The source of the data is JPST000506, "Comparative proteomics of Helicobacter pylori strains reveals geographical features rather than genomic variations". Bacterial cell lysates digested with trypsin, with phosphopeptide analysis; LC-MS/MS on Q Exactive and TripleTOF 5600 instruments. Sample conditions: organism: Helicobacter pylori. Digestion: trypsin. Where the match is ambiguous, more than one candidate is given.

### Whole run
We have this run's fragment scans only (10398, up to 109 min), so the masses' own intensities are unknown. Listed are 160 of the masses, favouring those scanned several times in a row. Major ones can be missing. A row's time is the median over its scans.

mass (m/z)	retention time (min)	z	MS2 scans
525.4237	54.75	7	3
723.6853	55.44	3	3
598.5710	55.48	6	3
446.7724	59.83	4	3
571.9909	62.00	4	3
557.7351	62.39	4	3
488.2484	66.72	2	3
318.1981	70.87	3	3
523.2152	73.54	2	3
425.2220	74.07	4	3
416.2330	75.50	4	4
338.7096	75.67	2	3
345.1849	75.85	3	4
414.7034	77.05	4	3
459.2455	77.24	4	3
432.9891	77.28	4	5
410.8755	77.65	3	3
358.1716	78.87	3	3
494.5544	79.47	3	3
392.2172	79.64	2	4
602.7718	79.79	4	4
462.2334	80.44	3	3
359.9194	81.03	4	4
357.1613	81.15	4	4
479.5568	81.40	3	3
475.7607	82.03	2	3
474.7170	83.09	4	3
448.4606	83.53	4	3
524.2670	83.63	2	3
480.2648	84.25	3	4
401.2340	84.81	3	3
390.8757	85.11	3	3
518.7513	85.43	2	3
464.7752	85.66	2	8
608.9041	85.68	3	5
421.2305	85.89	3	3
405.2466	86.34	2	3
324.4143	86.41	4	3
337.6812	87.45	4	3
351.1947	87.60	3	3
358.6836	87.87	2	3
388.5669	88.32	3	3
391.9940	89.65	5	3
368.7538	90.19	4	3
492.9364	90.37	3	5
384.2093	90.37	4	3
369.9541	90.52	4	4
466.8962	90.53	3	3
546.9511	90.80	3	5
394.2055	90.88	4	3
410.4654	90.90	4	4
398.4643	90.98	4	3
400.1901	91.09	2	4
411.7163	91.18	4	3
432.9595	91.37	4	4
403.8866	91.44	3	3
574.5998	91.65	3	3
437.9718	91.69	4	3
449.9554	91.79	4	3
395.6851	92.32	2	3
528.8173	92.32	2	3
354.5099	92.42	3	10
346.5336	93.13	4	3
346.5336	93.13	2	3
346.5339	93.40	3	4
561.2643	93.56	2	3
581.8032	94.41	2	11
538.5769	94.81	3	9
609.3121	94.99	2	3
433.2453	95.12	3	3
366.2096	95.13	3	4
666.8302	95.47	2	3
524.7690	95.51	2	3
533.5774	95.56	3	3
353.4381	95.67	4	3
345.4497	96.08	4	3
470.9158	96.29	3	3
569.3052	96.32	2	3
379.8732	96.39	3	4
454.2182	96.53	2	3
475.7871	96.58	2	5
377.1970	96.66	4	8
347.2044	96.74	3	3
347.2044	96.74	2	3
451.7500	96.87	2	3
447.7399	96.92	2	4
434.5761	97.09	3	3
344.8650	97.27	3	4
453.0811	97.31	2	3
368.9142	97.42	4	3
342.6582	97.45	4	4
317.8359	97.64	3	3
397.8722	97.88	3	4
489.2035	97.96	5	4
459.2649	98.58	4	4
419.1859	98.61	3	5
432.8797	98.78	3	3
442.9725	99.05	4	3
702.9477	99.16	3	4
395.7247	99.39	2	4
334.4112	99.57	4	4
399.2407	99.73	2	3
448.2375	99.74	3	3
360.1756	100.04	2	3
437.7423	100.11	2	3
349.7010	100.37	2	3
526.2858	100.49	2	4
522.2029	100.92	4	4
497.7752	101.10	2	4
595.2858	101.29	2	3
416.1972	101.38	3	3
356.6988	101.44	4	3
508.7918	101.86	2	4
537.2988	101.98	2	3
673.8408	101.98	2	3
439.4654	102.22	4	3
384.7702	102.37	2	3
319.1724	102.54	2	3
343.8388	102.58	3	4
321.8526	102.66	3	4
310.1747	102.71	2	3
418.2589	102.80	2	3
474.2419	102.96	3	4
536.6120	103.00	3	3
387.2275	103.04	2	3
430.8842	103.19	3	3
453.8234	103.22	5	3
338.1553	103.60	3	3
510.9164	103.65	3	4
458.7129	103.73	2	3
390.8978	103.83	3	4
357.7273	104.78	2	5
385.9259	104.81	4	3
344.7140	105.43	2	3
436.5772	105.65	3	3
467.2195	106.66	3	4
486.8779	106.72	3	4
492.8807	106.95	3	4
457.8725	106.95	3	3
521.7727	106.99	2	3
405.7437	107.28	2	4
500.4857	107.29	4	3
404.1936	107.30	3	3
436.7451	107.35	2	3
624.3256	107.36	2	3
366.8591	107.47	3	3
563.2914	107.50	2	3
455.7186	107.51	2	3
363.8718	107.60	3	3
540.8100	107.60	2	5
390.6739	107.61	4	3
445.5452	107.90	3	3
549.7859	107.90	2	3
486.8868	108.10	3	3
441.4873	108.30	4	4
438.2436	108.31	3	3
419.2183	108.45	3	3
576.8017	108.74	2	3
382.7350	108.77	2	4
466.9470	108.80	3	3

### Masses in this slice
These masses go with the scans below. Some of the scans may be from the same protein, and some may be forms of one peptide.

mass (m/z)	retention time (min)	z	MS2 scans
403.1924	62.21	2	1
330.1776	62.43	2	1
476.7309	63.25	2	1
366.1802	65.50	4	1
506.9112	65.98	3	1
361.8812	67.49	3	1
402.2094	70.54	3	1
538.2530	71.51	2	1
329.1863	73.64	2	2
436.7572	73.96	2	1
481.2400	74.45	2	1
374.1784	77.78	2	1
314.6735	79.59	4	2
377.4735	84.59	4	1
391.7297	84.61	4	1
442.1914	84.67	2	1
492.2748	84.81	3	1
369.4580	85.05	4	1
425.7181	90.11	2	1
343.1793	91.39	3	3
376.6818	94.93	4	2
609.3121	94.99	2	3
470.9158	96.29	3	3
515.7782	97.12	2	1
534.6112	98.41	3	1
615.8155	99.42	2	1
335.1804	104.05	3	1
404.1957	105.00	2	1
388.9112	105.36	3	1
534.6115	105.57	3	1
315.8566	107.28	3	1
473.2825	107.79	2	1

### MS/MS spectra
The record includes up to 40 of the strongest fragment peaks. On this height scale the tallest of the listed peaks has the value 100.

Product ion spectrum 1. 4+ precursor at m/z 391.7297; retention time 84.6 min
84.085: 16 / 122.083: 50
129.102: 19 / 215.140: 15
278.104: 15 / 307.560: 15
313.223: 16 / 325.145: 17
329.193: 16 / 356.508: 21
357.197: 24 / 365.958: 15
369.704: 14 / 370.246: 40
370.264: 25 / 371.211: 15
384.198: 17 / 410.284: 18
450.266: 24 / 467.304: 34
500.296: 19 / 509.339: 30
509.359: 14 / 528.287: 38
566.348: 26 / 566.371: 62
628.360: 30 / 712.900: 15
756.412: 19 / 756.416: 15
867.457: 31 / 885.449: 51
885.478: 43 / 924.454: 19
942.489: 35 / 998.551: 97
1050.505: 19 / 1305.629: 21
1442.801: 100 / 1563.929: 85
Ion assignments: 628.36 (y5), 756.41 (y6 +Q), 885.45 (y7 +E), 998.55 (y8 +I), 370.25 (b3 +[+57.0215]-KIA), 467.30 (b4 +P), 566.37 (b5 +V), 369.70 (y6-H2O^2+), 867.46 (y7-H2O), 450.27 (b4-NH3), 1563.93 (prec), 84.09 (Imm-K-NH3)
Top candidate: [+57.0215]-KIAPVIEQTSHKR
How sure: 0.30
Also possible: KIAPVIE[+57.0215]QTSHKR - 0.10; K[+57.0215]IAPVIEQTSHKR - 0.10
The peaks do not settle the modification site.
Source protein: Beta sliding clamp (dnaN, O25242), if the peptide is right

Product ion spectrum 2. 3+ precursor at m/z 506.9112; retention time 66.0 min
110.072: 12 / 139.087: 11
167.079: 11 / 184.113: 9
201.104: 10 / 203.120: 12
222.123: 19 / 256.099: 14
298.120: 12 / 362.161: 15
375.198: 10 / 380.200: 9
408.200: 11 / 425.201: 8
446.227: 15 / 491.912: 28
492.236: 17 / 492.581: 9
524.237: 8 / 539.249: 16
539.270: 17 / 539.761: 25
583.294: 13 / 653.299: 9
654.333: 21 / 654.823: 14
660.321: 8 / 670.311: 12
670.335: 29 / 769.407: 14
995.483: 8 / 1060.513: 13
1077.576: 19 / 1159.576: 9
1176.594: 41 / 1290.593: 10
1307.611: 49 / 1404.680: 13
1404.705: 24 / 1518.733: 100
Ion assignments: 375.20 (y3 +NNK), 446.23 (y4 +A), 583.29 (y5 +H), 670.34 (y6 +S), 769.41 (y7 +V), 539.27 (y10^2+ +GNH), 1176.59 (y11 +V), 1307.61 (y12 +M), 654.33 (y12^2+), 1404.68 (y13 +P), 425.20 (b8^2+), 653.30 (y6-NH3), 1060.51 (y10-NH3), 1159.58 (y11-NH3), 1290.59 (y12-NH3), 184.11 (a2), 1518.73 (prec), 408.20 (int(VGNH)), 110.07 (Imm-H)
Top candidate: [+57.0215]-GPMVGNHVSHANNK
How sure: 0.75
Also possible: GPM[+57.0215]VGNHVSHANNK - 0.05
The peaks do not settle the modification site.
Source protein: Large ribosomal subunit protein bL28 (rpmB, A0A086RV70), if the peptide is right

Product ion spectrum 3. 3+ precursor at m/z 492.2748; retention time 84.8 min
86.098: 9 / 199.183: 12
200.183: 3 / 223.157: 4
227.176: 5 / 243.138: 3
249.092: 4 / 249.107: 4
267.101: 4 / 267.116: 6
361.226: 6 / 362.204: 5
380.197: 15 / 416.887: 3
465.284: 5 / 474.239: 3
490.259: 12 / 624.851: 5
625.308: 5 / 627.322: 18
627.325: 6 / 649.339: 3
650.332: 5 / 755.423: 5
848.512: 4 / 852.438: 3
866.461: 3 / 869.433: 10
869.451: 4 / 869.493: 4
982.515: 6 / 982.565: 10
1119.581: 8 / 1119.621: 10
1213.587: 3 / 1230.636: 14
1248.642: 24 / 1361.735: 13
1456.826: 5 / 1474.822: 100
Ion assignments: 361.23 (y3 +SVR), 490.26 (y4 +E), 627.32 (y5 +H), 755.42 (y6 +K), 869.45 (y7 +N), 982.57 (y8 +I), 1119.62 (y9 +H), 1248.64 (y10 +E), 416.89 (y10^3+), 1361.74 (y11 +I), 227.18 (b2 +II), 848.51 (b7), 852.44 (y7-NH3), 1230.64 (y10-H2O), 199.18 (a2), 1474.82 (prec), 243.14 (int(IE)), 380.20 (int(IEH)), 86.10 (Imm-L/I), 200.18 (a2 13C)
Top candidate: IIEHINKHESVR
How sure: 0.99
Also possible: none in contention
Source protein: a variant or close relative of Peptidoglycan deacetylase (pgdA, O25080)

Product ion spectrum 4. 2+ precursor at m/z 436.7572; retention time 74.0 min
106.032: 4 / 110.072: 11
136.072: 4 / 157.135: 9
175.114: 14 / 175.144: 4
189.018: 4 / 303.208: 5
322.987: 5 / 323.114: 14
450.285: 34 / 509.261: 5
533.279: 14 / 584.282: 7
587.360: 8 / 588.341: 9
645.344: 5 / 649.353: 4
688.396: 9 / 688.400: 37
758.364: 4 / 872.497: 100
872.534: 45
Ion assignments: 175.11 (y1 +R), 303.21 (y2 +K), 450.29 (y3 +F), 587.36 (y4 +H), 688.40 (y5 +T), 157.14 (a2), 110.07 (Imm-H)
Top candidate: ALTHFKR
How sure: 0.99
Also possible: none in contention
Source protein: a variant or close relative of Beta-lactamase (HG562_00750, A0AAE7P5W5)

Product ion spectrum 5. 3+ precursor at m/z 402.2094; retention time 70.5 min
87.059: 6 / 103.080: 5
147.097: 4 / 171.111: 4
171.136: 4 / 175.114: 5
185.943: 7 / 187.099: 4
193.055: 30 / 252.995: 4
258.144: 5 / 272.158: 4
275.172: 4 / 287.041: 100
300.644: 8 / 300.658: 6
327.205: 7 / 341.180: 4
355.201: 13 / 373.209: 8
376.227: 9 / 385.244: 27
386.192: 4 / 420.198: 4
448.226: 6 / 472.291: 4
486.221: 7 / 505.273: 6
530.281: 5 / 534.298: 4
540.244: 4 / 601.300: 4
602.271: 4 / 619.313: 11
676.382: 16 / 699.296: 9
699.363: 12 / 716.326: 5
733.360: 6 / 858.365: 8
Ion assignments: 275.17 (y2 +QK), 376.23 (y3 +T), 505.27 (y4 +E), 619.31 (y5 +N), 733.36 (y6 +N), 171.11 (b2 +AV), 272.16 (b3 +T), 373.21 (b4 +T), 472.29 (b5 +V), 258.14 (y2-NH3), 601.30 (y5-H2O), 602.27 (y5-NH3), 716.33 (y6-NH3), 355.20 (b4-H2O), 87.06 (Imm-N)
Top candidate: AVTTVNNETQK
How sure: 0.85
Also possible: none in contention

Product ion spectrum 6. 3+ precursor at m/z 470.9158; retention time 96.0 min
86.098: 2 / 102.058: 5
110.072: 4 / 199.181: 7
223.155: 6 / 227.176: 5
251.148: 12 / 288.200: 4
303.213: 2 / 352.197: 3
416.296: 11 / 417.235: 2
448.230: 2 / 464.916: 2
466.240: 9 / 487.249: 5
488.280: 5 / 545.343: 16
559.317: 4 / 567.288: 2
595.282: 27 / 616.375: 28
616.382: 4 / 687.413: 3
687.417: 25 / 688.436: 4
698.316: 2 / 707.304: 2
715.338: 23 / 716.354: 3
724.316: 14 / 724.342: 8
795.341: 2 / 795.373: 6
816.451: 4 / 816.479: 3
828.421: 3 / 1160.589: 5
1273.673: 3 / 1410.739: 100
Ion assignments: 303.21 (y2 +RK), 416.30 (y3 +I), 545.34 (y4 +E), 616.38 (y5 +A), 687.42 (y6 +A), 816.45 (y7 +E), 1160.59 (y10 +TNE), 1273.67 (y11 +L), 251.15 (b2 +HL), 352.20 (b3 +T), 466.24 (b4 +N), 595.28 (b5 +E), 724.32 (b6 +E), 448.23 (b4-H2O), 707.30 (b6-NH3), 223.16 (a2), 567.29 (a5), 464.92 (prec-H2O^3+), 1410.74 (prec), 86.10 (Imm-L/I), 102.06 (Imm-E), 110.07 (Imm-H)
Top candidate: HLTNEEAAEIRK
How sure: 0.99
Also possible: none in contention
Source protein: a variant or close relative of Catalase (katA, P77872)

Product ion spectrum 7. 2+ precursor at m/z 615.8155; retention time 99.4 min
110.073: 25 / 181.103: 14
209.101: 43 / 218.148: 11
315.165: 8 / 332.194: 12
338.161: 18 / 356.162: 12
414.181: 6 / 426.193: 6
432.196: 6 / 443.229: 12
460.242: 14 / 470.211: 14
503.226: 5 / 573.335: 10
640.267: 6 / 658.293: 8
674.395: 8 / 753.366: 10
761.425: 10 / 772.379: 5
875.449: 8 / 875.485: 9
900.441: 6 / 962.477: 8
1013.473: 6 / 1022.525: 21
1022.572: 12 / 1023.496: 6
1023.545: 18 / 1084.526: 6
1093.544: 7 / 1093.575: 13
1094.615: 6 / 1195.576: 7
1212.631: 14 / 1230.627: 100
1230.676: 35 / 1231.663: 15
Ion assignments: 218.15 (y2 +AK), 332.19 (y3 +N), 460.24 (y4 +Q), 573.34 (y5 +I), 674.40 (y6 +T), 761.43 (y7 +S), 875.45 (y8 +N), 1022.53 (y9 +F), 1093.58 (y10 +A), 209.10 (b2 +HA), 356.16 (b3 +F), 470.21 (b4 +N), 658.29 (b6 +ST), 1013.47 (b9 +IQN), 1084.53 (b10 +A), 315.17 (y3-NH3), 443.23 (y4-NH3), 338.16 (b3-H2O), 640.27 (b6-H2O), 753.37 (b7-H2O), 181.10 (a2), 1230.63 (prec), 110.07 (Imm-H), 1023.55 (y9 13C)
Top candidate: HAFNSTIQNAK
How sure: 0.99
Also possible: none in contention
Source protein: Jhp0562-like protein (H6VYU7)

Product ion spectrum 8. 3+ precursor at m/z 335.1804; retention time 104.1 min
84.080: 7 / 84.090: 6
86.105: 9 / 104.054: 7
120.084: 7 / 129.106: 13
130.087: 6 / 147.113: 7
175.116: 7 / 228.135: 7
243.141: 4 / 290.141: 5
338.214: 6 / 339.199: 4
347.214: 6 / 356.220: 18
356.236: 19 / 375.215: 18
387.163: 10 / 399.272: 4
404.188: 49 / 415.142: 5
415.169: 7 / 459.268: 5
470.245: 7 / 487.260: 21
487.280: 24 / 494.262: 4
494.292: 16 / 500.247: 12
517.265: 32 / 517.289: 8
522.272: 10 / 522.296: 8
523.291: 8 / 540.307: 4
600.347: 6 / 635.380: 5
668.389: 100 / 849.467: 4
Ion assignments: 175.12 (y1 +R), 290.14 (y2 +D), 404.19 (y3 +N), 517.27 (y4 +L), 243.14 (b2 +KN), 356.22 (b3 +I), 487.26 (b4 +M), 600.35 (b5 +L), 387.16 (y3-NH3), 500.25 (y4-NH3), 338.21 (b3-H2O), 339.20 (b3-NH3), 470.25 (b4-NH3), 459.27 (a4), 84.08 (Imm-K-NH3), 104.05 (Imm-M)
Top candidate: KNIMLNDR
How sure: 0.90
Also possible: none in contention
Source protein: DNA ligase (ligA, A0A7K1P1I3)

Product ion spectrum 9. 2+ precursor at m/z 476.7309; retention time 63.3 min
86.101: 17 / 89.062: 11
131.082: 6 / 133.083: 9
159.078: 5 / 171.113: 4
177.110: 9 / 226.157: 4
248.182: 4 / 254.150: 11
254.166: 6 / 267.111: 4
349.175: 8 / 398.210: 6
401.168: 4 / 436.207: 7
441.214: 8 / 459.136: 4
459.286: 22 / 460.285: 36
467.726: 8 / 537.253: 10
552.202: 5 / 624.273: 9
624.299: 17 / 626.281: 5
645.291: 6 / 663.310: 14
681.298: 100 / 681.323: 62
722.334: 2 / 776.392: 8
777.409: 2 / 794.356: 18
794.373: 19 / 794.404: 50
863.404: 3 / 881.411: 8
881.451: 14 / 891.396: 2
Ion assignments: 349.18 (y3 +SDK), 436.21 (y4 +S), 537.25 (y5 +T), 624.27 (y6 +S), 681.30 (y7 +G), 794.40 (y8 +I), 881.41 (y9 +S), 441.21 (y9^2+), 159.08 (b2 +AS), 663.31 (y7-H2O), 776.39 (y8-H2O), 863.40 (y9-H2O), 254.15 (b3-H2O), 398.21 (b5-H2O), 131.08 (a2), 467.73 (prec-H2O^2+), 171.11 (int(IG))
Top candidate: ASIGSTSSDK
How sure: 0.99
Also possible: none in contention
Source protein: Flagellin B (flaB, Q07911)

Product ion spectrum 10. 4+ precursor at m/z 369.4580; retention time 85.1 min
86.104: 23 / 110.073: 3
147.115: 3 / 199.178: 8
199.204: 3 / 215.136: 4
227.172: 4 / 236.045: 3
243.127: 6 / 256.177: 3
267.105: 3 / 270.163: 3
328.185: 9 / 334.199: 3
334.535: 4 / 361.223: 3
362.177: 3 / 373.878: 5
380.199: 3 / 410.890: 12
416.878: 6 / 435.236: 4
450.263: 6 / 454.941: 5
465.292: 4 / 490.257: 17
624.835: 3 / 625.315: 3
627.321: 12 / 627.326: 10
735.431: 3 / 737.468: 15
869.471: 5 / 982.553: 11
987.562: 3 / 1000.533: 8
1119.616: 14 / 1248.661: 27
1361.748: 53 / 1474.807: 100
The same neutral mass as scan 3, in a different charge state and at about the same time. Recurring here: scan 3's y3, y4, y5, y7, y8, y9, y10 and y11.
Ion assignments: 361.22 (y3 +SVR), 490.26 (y4 +E), 627.32 (y5 +H), 869.47 (y7 +NK), 435.24 (y7^2+), 982.55 (y8 +I), 328.19 (y8^3+), 1119.62 (y9 +H), 373.88 (y9^3+), 1248.66 (y10 +E), 624.84 (y10^2+), 1361.75 (y11 +I), 227.17 (b2 +II), 256.18 (y2-H2O), 199.18 (a2), 380.20 (int(IEH)), 110.07 (Imm-H)
Top candidate: IIEHINKHESVR
How sure: 0.99
Also possible: none in contention
Source protein: a variant or close relative of Peptidoglycan deacetylase (pgdA, O25080)

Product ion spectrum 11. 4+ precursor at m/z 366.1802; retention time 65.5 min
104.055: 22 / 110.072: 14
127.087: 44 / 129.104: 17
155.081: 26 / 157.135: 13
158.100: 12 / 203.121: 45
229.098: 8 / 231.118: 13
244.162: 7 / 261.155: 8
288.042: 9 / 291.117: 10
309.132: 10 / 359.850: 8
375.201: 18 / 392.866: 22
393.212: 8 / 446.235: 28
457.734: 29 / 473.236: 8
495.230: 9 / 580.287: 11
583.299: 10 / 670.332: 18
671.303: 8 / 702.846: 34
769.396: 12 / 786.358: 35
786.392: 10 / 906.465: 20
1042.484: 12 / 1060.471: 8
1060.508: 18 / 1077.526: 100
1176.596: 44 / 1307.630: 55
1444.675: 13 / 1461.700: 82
Ion assignments: 261.16 (y2 +NK), 375.20 (y3 +N), 446.24 (y4 +A), 583.30 (y5 +H), 670.33 (y6 +S), 769.40 (y7 +V), 906.47 (y8 +H), 1077.53 (y10 +GN), 359.85 (y10^3+), 1176.60 (y11 +V), 392.87 (y11^3+), 1307.63 (y12 +M), 702.85 (y13^2+ +P), 155.08 (b2 +GP), 129.10 (y1-H2O), 1060.51 (y10-NH3), 580.29 (y11-NH3^2+), 127.09 (a2), 1461.70 (prec), 203.12 (int(MV-CO)), 229.10 (int(PM)), 231.12 (int(MV)), 309.13 (int(GNH)), 104.06 (Imm-M), 110.07 (Imm-H)
Top candidate: GPMVGNHVSHANNK
How sure: 0.99
Also possible: none in contention
Source protein: Large ribosomal subunit protein bL28 (rpmB, A0A086RV70)

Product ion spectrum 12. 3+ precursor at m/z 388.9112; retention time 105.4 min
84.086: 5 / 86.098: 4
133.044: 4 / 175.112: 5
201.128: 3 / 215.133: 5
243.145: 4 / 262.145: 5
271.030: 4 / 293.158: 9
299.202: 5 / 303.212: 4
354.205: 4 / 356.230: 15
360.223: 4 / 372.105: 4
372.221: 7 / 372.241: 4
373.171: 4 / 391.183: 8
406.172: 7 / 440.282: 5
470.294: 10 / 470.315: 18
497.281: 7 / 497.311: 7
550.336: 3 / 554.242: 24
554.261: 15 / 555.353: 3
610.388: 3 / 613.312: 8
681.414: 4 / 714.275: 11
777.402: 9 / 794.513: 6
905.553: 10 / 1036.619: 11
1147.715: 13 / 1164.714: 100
Ion assignments: 175.11 (y1 +R), 303.21 (y2 +K), 497.28 (y3 +H[+57.0215]), 610.39 (y4 +L), 681.41 (y5 +A), 794.51 (y6 +L), 1036.62 (y8 +LE), 555.35 (b5), 905.55 (y7-H2O), 354.21 (b3-NH3), 1164.71 (prec), 86.10 (Imm-L/I)
Top candidate: KLELALH[+57.0215]KR
How sure: 0.70
Also possible: none in contention
Source protein: Putative biopolymer transport protein ExbB-like 2 (HP_1445, O25986) (or a close relative), if the peptide is right

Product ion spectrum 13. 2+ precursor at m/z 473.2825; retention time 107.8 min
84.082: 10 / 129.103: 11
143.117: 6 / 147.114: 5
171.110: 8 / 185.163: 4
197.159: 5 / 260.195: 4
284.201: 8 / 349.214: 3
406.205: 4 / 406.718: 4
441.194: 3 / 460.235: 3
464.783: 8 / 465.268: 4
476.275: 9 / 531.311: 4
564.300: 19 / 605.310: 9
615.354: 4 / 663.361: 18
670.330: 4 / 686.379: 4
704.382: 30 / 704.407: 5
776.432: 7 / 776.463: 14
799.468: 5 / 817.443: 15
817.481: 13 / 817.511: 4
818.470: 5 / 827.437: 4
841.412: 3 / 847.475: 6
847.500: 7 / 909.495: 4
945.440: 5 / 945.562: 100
Ion assignments: 147.11 (y1 +K), 260.20 (y2 +L), 476.28 (y4 +ES), 605.31 (y5 +E), 704.38 (y6 +V), 817.48 (y7 +L), 686.38 (b6), 799.47 (b7 +L), 129.10 (y1-H2O), 464.78 (prec-NH3^2+), 945.56 (prec), 84.08 (Imm-K-NH3)
Top candidate: KLVEESLK
How sure: 0.90
Also possible: KIVEEISK - 0.05
The evidence is split between these peptides.
Source protein: ATP-dependent protease subunit HslV (hslV, O25253)

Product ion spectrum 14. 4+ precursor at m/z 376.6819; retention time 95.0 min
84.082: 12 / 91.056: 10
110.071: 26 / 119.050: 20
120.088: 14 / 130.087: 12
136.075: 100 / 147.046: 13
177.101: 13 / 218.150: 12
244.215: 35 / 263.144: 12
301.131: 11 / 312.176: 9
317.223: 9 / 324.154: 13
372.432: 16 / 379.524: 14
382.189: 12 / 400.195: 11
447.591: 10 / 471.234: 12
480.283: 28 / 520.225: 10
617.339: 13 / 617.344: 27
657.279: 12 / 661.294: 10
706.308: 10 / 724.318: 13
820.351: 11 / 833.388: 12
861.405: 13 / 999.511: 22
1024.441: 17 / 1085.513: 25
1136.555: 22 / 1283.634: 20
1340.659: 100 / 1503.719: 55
Ion assignments: 218.15 (y2 +AK), 317.22 (y3 +V), 480.28 (y4 +Y), 617.34 (y5 +H), 999.51 (y9), 1136.56 (y10 +H), 379.52 (y10^3+), 1283.63 (y11 +F), 1340.66 (y12 +G), 1024.44 (b9), 130.09 (y1-NH3), 372.43 (prec-NH3^4+), 1503.72 (prec), 263.14 (int(YV)), 301.13 (int(HY)), 400.20 (int(HYV)), 471.23 (int(HYVA)), 84.08 (Imm-K-NH3), 110.07 (Imm-H), 136.08 (Imm-Y)
Top candidate: YGFHGTSHHYVAK
How sure: 0.99
Also possible: none in contention
Source protein: Acetate kinase (ackA, Q9ZKU5)

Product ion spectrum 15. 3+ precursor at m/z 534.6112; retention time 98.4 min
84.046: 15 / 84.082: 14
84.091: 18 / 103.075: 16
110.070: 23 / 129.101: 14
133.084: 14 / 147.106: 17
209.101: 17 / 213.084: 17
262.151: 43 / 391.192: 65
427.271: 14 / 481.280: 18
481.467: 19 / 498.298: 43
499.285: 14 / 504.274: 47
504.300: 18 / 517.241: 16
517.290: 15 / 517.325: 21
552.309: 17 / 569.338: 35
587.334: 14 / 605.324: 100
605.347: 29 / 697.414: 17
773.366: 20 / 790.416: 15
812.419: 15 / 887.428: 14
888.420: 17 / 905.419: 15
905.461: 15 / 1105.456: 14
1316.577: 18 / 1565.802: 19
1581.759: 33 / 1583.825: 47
Ion assignments: 262.15 (y2 +SR), 391.19 (y3 +E), 504.27 (y4 +L), 605.32 (y5 +T), 790.42 (y7 +GQ), 905.42 (y8 +D), 517.24 (y9^2+ +Q), 427.27 (b4), 498.30 (b5 +A), 569.34 (b6 +A), 697.41 (b7 +Q), 812.42 (b8 +D), 773.37 (y7-NH3), 887.43 (y8-H2O), 888.42 (y8-NH3), 481.28 (b5-NH3), 552.31 (b6-NH3), 84.05 (Imm-E-H2O), 84.08 (Imm-K-NH3)
Top candidate: KAVQAAQDGQTLESR
How sure: 0.99
Also possible: none in contention
Source protein: Flagellin B (flaB, Q07911)

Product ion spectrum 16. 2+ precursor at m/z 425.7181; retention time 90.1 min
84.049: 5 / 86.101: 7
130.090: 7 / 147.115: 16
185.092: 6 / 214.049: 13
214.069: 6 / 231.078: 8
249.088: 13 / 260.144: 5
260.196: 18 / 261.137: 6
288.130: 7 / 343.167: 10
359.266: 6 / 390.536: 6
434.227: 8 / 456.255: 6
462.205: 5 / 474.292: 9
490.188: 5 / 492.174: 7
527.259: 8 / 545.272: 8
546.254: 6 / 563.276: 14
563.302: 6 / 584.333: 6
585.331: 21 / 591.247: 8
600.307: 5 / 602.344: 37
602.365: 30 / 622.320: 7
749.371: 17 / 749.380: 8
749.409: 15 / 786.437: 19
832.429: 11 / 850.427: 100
Ion assignments: 147.12 (y1 +K), 260.20 (y2 +L), 359.27 (y3 +V), 474.29 (y4 +D), 602.34 (y5 +Q), 749.38 (y6 +M[+15.9949]), 249.09 (b2 +TM[+15.9949]), 492.17 (b4 +QD), 591.25 (b5 +V), 130.09 (y1-NH3), 584.33 (y5-H2O), 585.33 (y5-NH3), 185.09 (b2-CH4SO), 231.08 (b2-H2O), 850.43 (prec), 490.19 (int(M[+15.9949]QDV))
Top candidate: TM[+15.9949]QDVLK
How sure: 0.99
Also possible: none in contention
Source protein: S-ribosylhomocysteine lyase (luxS, O24931)

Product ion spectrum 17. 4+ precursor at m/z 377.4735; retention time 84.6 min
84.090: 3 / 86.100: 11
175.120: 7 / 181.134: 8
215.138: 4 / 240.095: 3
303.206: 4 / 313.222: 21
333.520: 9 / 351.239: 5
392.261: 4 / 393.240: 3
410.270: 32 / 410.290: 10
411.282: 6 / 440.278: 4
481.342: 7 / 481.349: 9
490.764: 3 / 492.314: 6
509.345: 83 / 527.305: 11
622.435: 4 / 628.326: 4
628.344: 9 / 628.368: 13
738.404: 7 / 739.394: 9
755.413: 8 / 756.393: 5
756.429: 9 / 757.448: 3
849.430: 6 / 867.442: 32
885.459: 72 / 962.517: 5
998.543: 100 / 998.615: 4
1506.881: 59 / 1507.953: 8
Ion assignments: 175.12 (y1 +R), 303.21 (y2 +K), 440.28 (y3 +H), 527.31 (y4 +S), 628.34 (y5 +T), 756.43 (y6 +Q), 885.46 (y7 +E), 998.54 (y8 +I), 333.52 (y8^3+), 313.22 (b3 +KIA), 410.27 (b4 +P), 509.35 (b5 +V), 622.44 (b6 +I), 738.40 (y6-H2O), 739.39 (y6-NH3), 867.44 (y7-H2O), 490.76 (y8-H2O^2+), 392.26 (b4-H2O), 393.24 (b4-NH3), 492.31 (b5-NH3), 481.35 (a5), 1506.88 (prec)
Top candidate: KIAPVIEQTSHKR
How sure: 0.99
Also possible: none in contention
Source protein: Beta sliding clamp (dnaN, O25242)

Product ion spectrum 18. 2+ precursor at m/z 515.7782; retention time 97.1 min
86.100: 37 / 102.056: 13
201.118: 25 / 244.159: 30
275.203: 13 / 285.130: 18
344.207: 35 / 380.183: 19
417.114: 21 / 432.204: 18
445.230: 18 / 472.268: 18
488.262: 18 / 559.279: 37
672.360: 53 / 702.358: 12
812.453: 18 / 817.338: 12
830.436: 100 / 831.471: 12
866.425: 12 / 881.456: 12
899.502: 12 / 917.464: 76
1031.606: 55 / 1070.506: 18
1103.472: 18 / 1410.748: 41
Ion assignments: 244.16 (y2 +PK), 445.23 (y4 +SN), 559.28 (y5 +N), 672.36 (y6 +L), 830.44 (y8 +SA), 917.46 (y9 +S), 201.12 (b2 +LS), 472.27 (b5 +SAL), 812.45 (y8-H2O), 866.43 (b9-H2O)
Top candidate: LSSALNSNPK
How sure: 0.99
Also possible: none in contention
Source protein: Flagellar hook-associated protein 2 (fliD, P96786)

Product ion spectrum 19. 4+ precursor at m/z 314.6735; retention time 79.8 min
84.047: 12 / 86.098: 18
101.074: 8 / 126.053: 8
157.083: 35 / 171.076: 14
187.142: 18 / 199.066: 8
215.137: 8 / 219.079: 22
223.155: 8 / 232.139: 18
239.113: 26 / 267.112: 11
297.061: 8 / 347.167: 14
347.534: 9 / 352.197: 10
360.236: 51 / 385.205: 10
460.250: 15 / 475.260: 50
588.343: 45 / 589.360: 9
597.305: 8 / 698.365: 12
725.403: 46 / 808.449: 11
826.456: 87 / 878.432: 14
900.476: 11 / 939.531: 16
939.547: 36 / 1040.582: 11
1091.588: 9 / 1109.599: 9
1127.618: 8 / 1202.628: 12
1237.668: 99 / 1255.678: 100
Ion assignments: 360.24 (y3 +GRK), 475.26 (y4 +D), 588.34 (y5 +I), 725.40 (y6 +H), 826.46 (y7 +T), 939.53 (y8 +I), 1040.58 (y9 +T), 347.53 (y9^3+), 1127.62 (y10 +S), 808.45 (y7-H2O), 199.07 (b2-NH3), 878.43 (b8-H2O), 101.07 (a1), 1255.68 (prec), 187.14 (int(TI-CO)), 215.14 (int(TI)), 239.11 (int(TH)), 352.20 (int(ITH)), 84.05 (Imm-Q-NH3), 86.10 (Imm-L/I)
Top candidate: QSTITHIDGRK
How sure: 0.99
Also possible: none in contention
Source protein: Large ribosomal subunit protein uL18 (rplR, P56043)

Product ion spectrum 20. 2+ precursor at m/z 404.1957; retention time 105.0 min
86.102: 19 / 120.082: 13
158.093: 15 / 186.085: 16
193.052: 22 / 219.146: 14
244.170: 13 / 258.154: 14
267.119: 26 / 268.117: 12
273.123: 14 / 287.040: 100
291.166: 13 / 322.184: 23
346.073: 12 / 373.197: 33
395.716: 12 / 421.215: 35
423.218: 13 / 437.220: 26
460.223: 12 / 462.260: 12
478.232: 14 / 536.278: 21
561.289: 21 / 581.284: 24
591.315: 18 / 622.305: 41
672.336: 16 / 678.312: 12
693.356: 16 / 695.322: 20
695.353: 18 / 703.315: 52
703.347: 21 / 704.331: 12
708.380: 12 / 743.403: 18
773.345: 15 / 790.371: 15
Ion assignments: 244.17 (y2 +PK), 462.26 (y4 +AF), 622.31 (y5 +C[+57.0215]), 693.36 (y6 +A), 186.09 (b2 +NA), 158.09 (a2), 120.08 (Imm-F)
Top candidate: NAC[+57.0215]AFPK
How sure: 0.70
Also possible: none in contention
Source protein: Glutamate racemase (HP0549, Q75XF0), if the peptide is right

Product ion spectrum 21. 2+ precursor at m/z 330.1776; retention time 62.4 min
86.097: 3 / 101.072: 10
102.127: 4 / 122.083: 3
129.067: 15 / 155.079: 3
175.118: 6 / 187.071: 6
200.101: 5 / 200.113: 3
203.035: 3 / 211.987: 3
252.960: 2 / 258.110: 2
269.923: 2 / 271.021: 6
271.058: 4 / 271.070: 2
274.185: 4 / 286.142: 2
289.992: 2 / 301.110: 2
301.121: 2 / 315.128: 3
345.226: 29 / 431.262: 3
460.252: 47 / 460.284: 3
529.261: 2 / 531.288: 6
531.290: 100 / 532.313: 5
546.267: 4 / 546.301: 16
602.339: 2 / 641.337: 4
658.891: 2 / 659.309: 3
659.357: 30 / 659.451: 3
Ion assignments: 175.12 (y1 +R), 274.19 (y2 +V), 345.23 (y3 +A), 460.25 (y4 +D), 531.29 (y5 +A), 602.34 (y6 +A), 129.07 (b2 +GA), 200.10 (b3 +A), 315.13 (b4 +D), 101.07 (a2), 258.11 (int(AAD)), 286.14 (int(DAV))
Top candidate: GAADAVR
How sure: 0.99
Also possible: none in contention
Source protein: a variant or close relative of Catalase (katA, P77872)

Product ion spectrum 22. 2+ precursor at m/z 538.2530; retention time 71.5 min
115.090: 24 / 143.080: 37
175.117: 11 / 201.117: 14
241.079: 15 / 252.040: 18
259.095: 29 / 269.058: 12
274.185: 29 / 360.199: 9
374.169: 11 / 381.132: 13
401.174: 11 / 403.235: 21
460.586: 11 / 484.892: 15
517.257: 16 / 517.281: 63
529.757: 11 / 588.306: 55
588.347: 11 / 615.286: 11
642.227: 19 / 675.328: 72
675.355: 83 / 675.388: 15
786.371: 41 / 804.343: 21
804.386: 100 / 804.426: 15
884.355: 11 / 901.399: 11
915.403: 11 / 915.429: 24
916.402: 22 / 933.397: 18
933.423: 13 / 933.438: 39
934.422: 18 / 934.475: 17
Ion assignments: 175.12 (y1 +R), 274.19 (y2 +V), 403.24 (y3 +E), 517.28 (y4 +N), 588.31 (y5 +A), 675.36 (y6 +S), 804.39 (y7 +E), 933.42 (y8 +E), 143.08 (b2 +AA), 401.17 (b4 +EE), 901.40 (b9), 786.37 (y7-H2O), 915.43 (y8-H2O), 916.40 (y8-NH3), 884.36 (b9-NH3), 115.09 (a2), 529.76 (prec-NH3^2+), 241.08 (int(EE-H2O)), 259.10 (int(EE))
Top candidate: AAEESANEVR
How sure: 0.99
Also possible: none in contention
Source protein: Cell division protein FtsZ (ftsZ, A0A1Q2RL55)

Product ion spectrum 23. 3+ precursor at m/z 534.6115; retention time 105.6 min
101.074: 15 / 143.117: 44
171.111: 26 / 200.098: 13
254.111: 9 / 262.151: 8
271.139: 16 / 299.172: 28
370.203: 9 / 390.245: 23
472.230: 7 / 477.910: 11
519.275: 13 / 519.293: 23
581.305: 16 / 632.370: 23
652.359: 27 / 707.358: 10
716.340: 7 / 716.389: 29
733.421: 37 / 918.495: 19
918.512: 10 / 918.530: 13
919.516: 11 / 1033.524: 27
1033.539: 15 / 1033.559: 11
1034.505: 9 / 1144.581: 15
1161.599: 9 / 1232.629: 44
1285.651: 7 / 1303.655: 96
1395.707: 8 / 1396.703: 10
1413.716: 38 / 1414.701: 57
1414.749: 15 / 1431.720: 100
Ion assignments: 390.25 (y3 +SRK), 519.29 (y4 +E), 632.37 (y5 +L), 733.42 (y6 +T), 918.50 (y8 +GQ), 1033.52 (y9 +D), 1161.60 (y10 +Q), 581.31 (y10^2+), 1232.63 (y11 +A), 1303.66 (y12 +A), 1431.72 (y13 +Q), 716.34 (y13^2+), 477.91 (y13^3+), 171.11 (b2 +AV), 299.17 (b3 +Q), 370.20 (b4 +A), 716.39 (y6-NH3), 1144.58 (y10-NH3), 1285.65 (y12-H2O), 1413.72 (y13-H2O), 1414.70 (y13-NH3), 707.36 (y13-H2O^2+), 143.12 (a2), 271.14 (int(QAA)), 101.07 (Imm-Q)
Top candidate: AVQAAQDGQTLESRK
How sure: 0.99
Also possible: none in contention
Source protein: a variant or close relative of Flagellin B (flaB, Q07911)

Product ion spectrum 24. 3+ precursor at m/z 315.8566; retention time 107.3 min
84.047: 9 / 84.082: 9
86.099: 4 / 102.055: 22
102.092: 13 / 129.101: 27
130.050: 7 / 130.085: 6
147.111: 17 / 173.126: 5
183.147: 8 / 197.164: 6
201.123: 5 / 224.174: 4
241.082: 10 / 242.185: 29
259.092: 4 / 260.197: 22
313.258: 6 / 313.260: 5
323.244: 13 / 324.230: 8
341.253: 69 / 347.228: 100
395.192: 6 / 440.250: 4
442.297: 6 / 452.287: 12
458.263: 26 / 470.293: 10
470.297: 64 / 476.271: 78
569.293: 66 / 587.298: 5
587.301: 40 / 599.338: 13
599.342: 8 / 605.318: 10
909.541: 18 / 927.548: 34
Same neutral mass as scan 13, at another charge. Recurring here: that scan's y1, y2, y4 and y5.
Ion assignments: 147.11 (y1 +K), 260.20 (y2 +L), 347.23 (y3 +S), 476.27 (y4 +E), 605.32 (y5 +E), 242.19 (b2 +KL), 341.25 (b3 +V), 470.30 (b4 +E), 599.34 (b5 +E), 129.10 (y1-H2O), 130.09 (y1-NH3), 458.26 (y4-H2O), 587.30 (y5-H2O), 224.17 (b2-H2O), 323.24 (b3-H2O), 324.23 (b3-NH3), 452.29 (b4-H2O), 313.26 (a3), 442.30 (a4), 173.13 (int(SL-CO)), 201.12 (int(SL)), 241.08 (int(EE-H2O)), 259.09 (int(EE)), 84.05 (Imm-E-H2O), 84.08 (Imm-K-NH3), 86.10 (Imm-L/I), 102.06 (Imm-E)
Top candidate: KLVEESLK
How sure: 0.95
Also possible: KIVEEISK - 0.05
The evidence is split between these peptides.
Source protein: ATP-dependent protease subunit HslV (hslV, O25253)

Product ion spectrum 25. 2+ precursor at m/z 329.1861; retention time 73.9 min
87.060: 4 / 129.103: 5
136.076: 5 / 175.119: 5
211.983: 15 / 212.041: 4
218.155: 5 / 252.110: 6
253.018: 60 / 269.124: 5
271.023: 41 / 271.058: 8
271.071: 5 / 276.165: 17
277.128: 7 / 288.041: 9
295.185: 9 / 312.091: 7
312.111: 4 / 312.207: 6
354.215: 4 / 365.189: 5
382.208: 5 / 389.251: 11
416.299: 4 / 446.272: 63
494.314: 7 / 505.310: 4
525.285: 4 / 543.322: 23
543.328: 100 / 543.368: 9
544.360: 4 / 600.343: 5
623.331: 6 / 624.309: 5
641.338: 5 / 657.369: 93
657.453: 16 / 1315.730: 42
Ion assignments: 175.12 (y1 +R), 276.17 (y2 +T), 389.25 (y3 +I), 446.27 (y4 +G), 543.32 (y5 +P), 600.34 (y6 +G), 269.12 (b4), 382.21 (b5 +I), 354.22 (a5), 657.37 (prec)
Top candidate: GGPGITR
How sure: 0.99
Also possible: none in contention
Source protein: Urease accessory protein UreG (ureG, Q9ZMZ7)

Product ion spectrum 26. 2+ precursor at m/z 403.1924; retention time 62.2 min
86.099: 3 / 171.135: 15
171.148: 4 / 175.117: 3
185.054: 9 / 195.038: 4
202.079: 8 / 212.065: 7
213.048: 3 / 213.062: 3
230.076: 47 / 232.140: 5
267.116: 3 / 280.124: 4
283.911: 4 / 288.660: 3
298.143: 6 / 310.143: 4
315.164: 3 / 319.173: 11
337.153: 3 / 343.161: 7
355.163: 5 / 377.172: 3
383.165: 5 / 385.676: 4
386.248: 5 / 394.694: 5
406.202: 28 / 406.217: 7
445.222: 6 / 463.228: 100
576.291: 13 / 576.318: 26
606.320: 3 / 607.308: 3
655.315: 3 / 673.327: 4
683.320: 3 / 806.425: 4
Ion assignments: 175.12 (y1 +R), 232.14 (y2 +G), 319.17 (y3 +S), 406.20 (y4 +S), 463.23 (y5 +G), 576.32 (y6 +L), 288.66 (y6^2+), 230.08 (b2 +DN), 343.16 (b3 +L), 445.22 (y5-H2O), 673.33 (y7-NH3), 212.07 (b2-H2O), 213.05 (b2-NH3), 383.17 (b4-NH3), 202.08 (a2), 315.16 (a3), 86.10 (Imm-L/I)
Top candidate: DNLGSSGR
How sure: 0.99
Also possible: none in contention
Source protein: Adhesin-binding fucosylated histo-blood group antigen (babB, Q7WV90)

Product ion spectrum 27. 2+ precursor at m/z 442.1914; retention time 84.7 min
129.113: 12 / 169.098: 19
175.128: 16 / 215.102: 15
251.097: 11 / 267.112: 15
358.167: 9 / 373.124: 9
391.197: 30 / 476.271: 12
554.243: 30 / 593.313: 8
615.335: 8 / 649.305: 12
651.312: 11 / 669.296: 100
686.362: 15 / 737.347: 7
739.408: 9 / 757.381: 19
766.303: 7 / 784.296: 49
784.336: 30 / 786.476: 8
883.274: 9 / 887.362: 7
Ion assignments: 391.20 (y3 +TDR), 554.24 (y4 +Y), 669.30 (y5 +D), 784.30 (y6 +D), 215.10 (b2 +VD), 766.30 (y6-H2O), 129.11 (Imm-R)
Top candidate: VDDYTDR
How sure: 0.99
Also possible: none in contention
Source protein: Putative biopolymer transport protein ExbB-like 2 (HP_1445, O25986) (or a close relative)

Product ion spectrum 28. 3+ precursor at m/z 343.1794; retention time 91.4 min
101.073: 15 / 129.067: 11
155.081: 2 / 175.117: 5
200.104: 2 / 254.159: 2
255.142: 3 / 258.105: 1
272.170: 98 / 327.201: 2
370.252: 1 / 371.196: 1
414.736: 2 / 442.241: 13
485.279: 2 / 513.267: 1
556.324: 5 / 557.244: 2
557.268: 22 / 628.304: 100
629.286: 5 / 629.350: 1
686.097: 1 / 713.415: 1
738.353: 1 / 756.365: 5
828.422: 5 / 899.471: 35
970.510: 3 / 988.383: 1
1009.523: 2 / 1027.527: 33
Against scan 21, the neutral mass is about 368.18 Da heavier. The peaks in common include scan 21's b2, b3 and y1. Shifted by that mass: that scan's y3 to 713.42 (y6 here), y4 to 828.42 (y7 here), y5 to 899.47 (y8 here), y6 to 970.51 (y9 here).
Ion assignments: 175.12 (y1 +R), 272.17 (y2 +P), 713.42 (y6), 828.42 (y7 +D), 414.74 (y7^2+), 899.47 (y8 +A), 970.51 (y9 +A), 129.07 (b2 +GA), 200.10 (b3 +A), 756.37 (b8), 254.16 (y2-H2O), 255.14 (y2-NH3), 738.35 (b8-H2O), 101.07 (a2), 1027.53 (prec), 258.11 (int(AAD)), 442.24 (int(DAVR))
Top candidate: GAADAVRDPR
How sure: 0.99
Also possible: none in contention
Source protein: a variant or close relative of Catalase (katA, P77872)

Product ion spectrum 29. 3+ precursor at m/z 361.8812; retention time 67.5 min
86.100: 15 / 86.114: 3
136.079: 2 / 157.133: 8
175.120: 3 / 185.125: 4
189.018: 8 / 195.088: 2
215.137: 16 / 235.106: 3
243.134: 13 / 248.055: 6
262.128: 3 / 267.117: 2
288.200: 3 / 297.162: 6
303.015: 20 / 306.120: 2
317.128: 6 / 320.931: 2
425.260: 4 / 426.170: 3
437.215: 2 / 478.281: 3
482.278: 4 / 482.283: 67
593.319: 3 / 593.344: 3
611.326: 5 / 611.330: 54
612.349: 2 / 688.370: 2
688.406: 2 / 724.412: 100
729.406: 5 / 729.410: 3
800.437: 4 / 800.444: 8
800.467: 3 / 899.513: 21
Ion assignments: no ion series assigned
Top candidate: none found

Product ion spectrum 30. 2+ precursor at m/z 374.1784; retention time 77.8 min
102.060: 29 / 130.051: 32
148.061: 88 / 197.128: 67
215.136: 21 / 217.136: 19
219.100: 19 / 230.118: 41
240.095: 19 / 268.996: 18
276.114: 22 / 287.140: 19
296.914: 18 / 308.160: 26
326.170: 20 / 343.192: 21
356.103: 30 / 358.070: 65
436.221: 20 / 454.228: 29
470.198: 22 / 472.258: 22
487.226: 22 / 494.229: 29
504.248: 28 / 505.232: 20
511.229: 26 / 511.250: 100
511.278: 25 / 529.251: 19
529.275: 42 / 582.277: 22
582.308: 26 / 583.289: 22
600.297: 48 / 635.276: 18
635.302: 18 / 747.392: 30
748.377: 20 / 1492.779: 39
Ion assignments: 148.06 (y1 +E), 219.10 (y2 +A), 276.11 (y3 +G), 505.23 (y5 +TQ), 472.26 (b4), 529.25 (b5 +G), 600.30 (b6 +A), 130.05 (y1-H2O), 487.23 (y5-H2O), 326.17 (b3-H2O), 454.23 (b4-H2O), 511.25 (b5-H2O), 582.28 (b6-H2O), 583.29 (b6-NH3), 215.14 (a2), 230.12 (int(TQ)), 287.14 (int(TQG))
Top candidate: EITQGAE
How sure: 0.99
Also possible: none in contention
Source protein: Small ribosomal subunit protein uS2 (rpsB, P56009)

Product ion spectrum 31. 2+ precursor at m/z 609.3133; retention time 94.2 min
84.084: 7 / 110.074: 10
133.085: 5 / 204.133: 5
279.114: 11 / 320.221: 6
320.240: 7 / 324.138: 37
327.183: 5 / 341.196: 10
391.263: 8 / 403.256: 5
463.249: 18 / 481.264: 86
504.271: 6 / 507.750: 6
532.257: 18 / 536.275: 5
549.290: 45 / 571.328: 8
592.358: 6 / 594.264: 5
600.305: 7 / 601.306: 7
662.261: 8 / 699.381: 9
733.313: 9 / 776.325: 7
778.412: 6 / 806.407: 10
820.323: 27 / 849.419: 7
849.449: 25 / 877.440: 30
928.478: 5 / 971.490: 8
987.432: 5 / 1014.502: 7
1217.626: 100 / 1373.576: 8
Ion assignments: 204.13 (y2 +GK), 341.20 (y3 +H), 403.26 (b3 +RVF), 806.41 (b7), 877.44 (b8 +A), 1014.50 (b9 +H), 507.75 (b9^2+), 536.28 (b10^2+ +G), 571.33 (b5-H2O), 778.41 (a7), 849.45 (a8), 600.31 (prec-H2O^2+), 1217.63 (prec), 84.08 (Imm-K-NH3), 110.07 (Imm-H)
Top candidate: RVFSVC[+57.0215]GAHGK
How sure: 0.99
Also possible: none in contention
Source protein: UDP-N-acetylmuramate--L-alanine ligase (murC, O25340)

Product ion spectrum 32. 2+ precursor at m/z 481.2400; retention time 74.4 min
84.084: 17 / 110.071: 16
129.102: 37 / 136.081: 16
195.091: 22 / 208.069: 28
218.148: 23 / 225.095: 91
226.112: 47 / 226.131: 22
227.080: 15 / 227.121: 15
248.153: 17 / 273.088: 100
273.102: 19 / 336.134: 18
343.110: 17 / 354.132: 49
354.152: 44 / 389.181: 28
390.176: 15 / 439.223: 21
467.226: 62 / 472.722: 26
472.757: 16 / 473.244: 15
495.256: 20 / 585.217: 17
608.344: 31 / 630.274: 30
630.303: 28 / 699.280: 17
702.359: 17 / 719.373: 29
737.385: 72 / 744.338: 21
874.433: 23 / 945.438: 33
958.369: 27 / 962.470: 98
Ion assignments: 218.15 (y2 +KA), 495.26 (y4 +YN), 608.34 (y5 +I), 737.39 (y6 +E), 874.43 (y7 +H), 225.10 (b2 +SH), 354.13 (b3 +E), 467.23 (b4 +I), 630.27 (b5 +Y), 744.34 (b6 +N), 719.37 (y6-H2O), 336.13 (b3-H2O), 439.22 (a4), 472.72 (prec-NH3^2+), 110.07 (Imm-H)
Top candidate: SHEIYNKA
How sure: 0.99
Also possible: none in contention
Source protein: a variant or close relative of Putative biopolymer transport protein ExbB-like 2 (HP_1445, O25986)

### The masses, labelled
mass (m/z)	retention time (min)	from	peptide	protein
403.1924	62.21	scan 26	DNLGSSGR	babB
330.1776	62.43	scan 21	GAADAVR	a variant or close relative of katA
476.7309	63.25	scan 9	ASIGSTSSDK	flaB
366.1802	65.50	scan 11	GPMVGNHVSHANNK	rpmB
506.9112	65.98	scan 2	[+57.0215]-GPMVGNHVSHANNK (uncertain)	rpmB, if the peptide is right
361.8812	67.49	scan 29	not assigned	-
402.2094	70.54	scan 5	AVTTVNNETQK	-
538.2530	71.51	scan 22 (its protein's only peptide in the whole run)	AAEESANEVR	ftsZ (rests on one peptide)
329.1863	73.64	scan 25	GGPGITR	ureG
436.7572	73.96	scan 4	ALTHFKR	a variant or close relative of Beta-lactamase (A0AAE7P5W5)
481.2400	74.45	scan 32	SHEIYNKA	a variant or close relative of HP_1445
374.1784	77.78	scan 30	EITQGAE	rpsB
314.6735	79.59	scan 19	QSTITHIDGRK	rplR
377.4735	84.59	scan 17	KIAPVIEQTSHKR	dnaN
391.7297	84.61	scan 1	[+57.0215]-KIAPVIEQTSHKR (only a guess)	dnaN, if the peptide is right
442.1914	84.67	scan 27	VDDYTDR	HP_1445 (or a close relative)
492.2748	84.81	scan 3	IIEHINKHESVR	a variant or close relative of pgdA
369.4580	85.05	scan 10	IIEHINKHESVR	a variant or close relative of pgdA
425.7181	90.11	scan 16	TM[+15.9949]QDVLK	luxS
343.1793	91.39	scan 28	GAADAVRDPR	a variant or close relative of katA
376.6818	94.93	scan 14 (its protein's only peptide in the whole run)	YGFHGTSHHYVAK	ackA (rests on one peptide)
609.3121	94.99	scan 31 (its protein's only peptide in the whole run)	RVFSVC[+57.0215]GAHGK	murC (rests on one peptide)
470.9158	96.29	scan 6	HLTNEEAAEIRK	a variant or close relative of katA
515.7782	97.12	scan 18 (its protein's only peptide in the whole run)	LSSALNSNPK	fliD (rests on one peptide)
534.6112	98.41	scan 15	KAVQAAQDGQTLESR	flaB
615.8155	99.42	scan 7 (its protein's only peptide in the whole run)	HAFNSTIQNAK	Jhp0562-like protein (H6VYU7) (rests on one peptide)
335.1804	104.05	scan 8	KNIMLNDR	ligA
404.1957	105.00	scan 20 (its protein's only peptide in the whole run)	NAC[+57.0215]AFPK (uncertain)	Glutamate racemase (Q75XF0), if the peptide is right (rests on one peptide)
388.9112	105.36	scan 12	KLELALH[+57.0215]KR (uncertain)	HP_1445 (or a close relative), if the peptide is right
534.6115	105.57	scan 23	AVQAAQDGQTLESRK	a variant or close relative of flaB
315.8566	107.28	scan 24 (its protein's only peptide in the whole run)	KLVEESLK	hslV (rests on one peptide)
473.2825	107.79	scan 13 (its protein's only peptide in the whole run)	KLVEESLK	hslV (rests on one peptide)

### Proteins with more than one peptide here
- Scans 6, 21 and 28: 3 peptides of Catalase (katA, P77872) or of its close relatives.
- Scans 9, 15 and 23: 3 peptides of Flagellin B (flaB, Q07911) or of its close relatives.
- Scans 27 and 32: 2 peptides of Putative biopolymer transport protein ExbB-like 2 (HP_1445, O25986) or of its close relatives. Scan 12 may belong here too.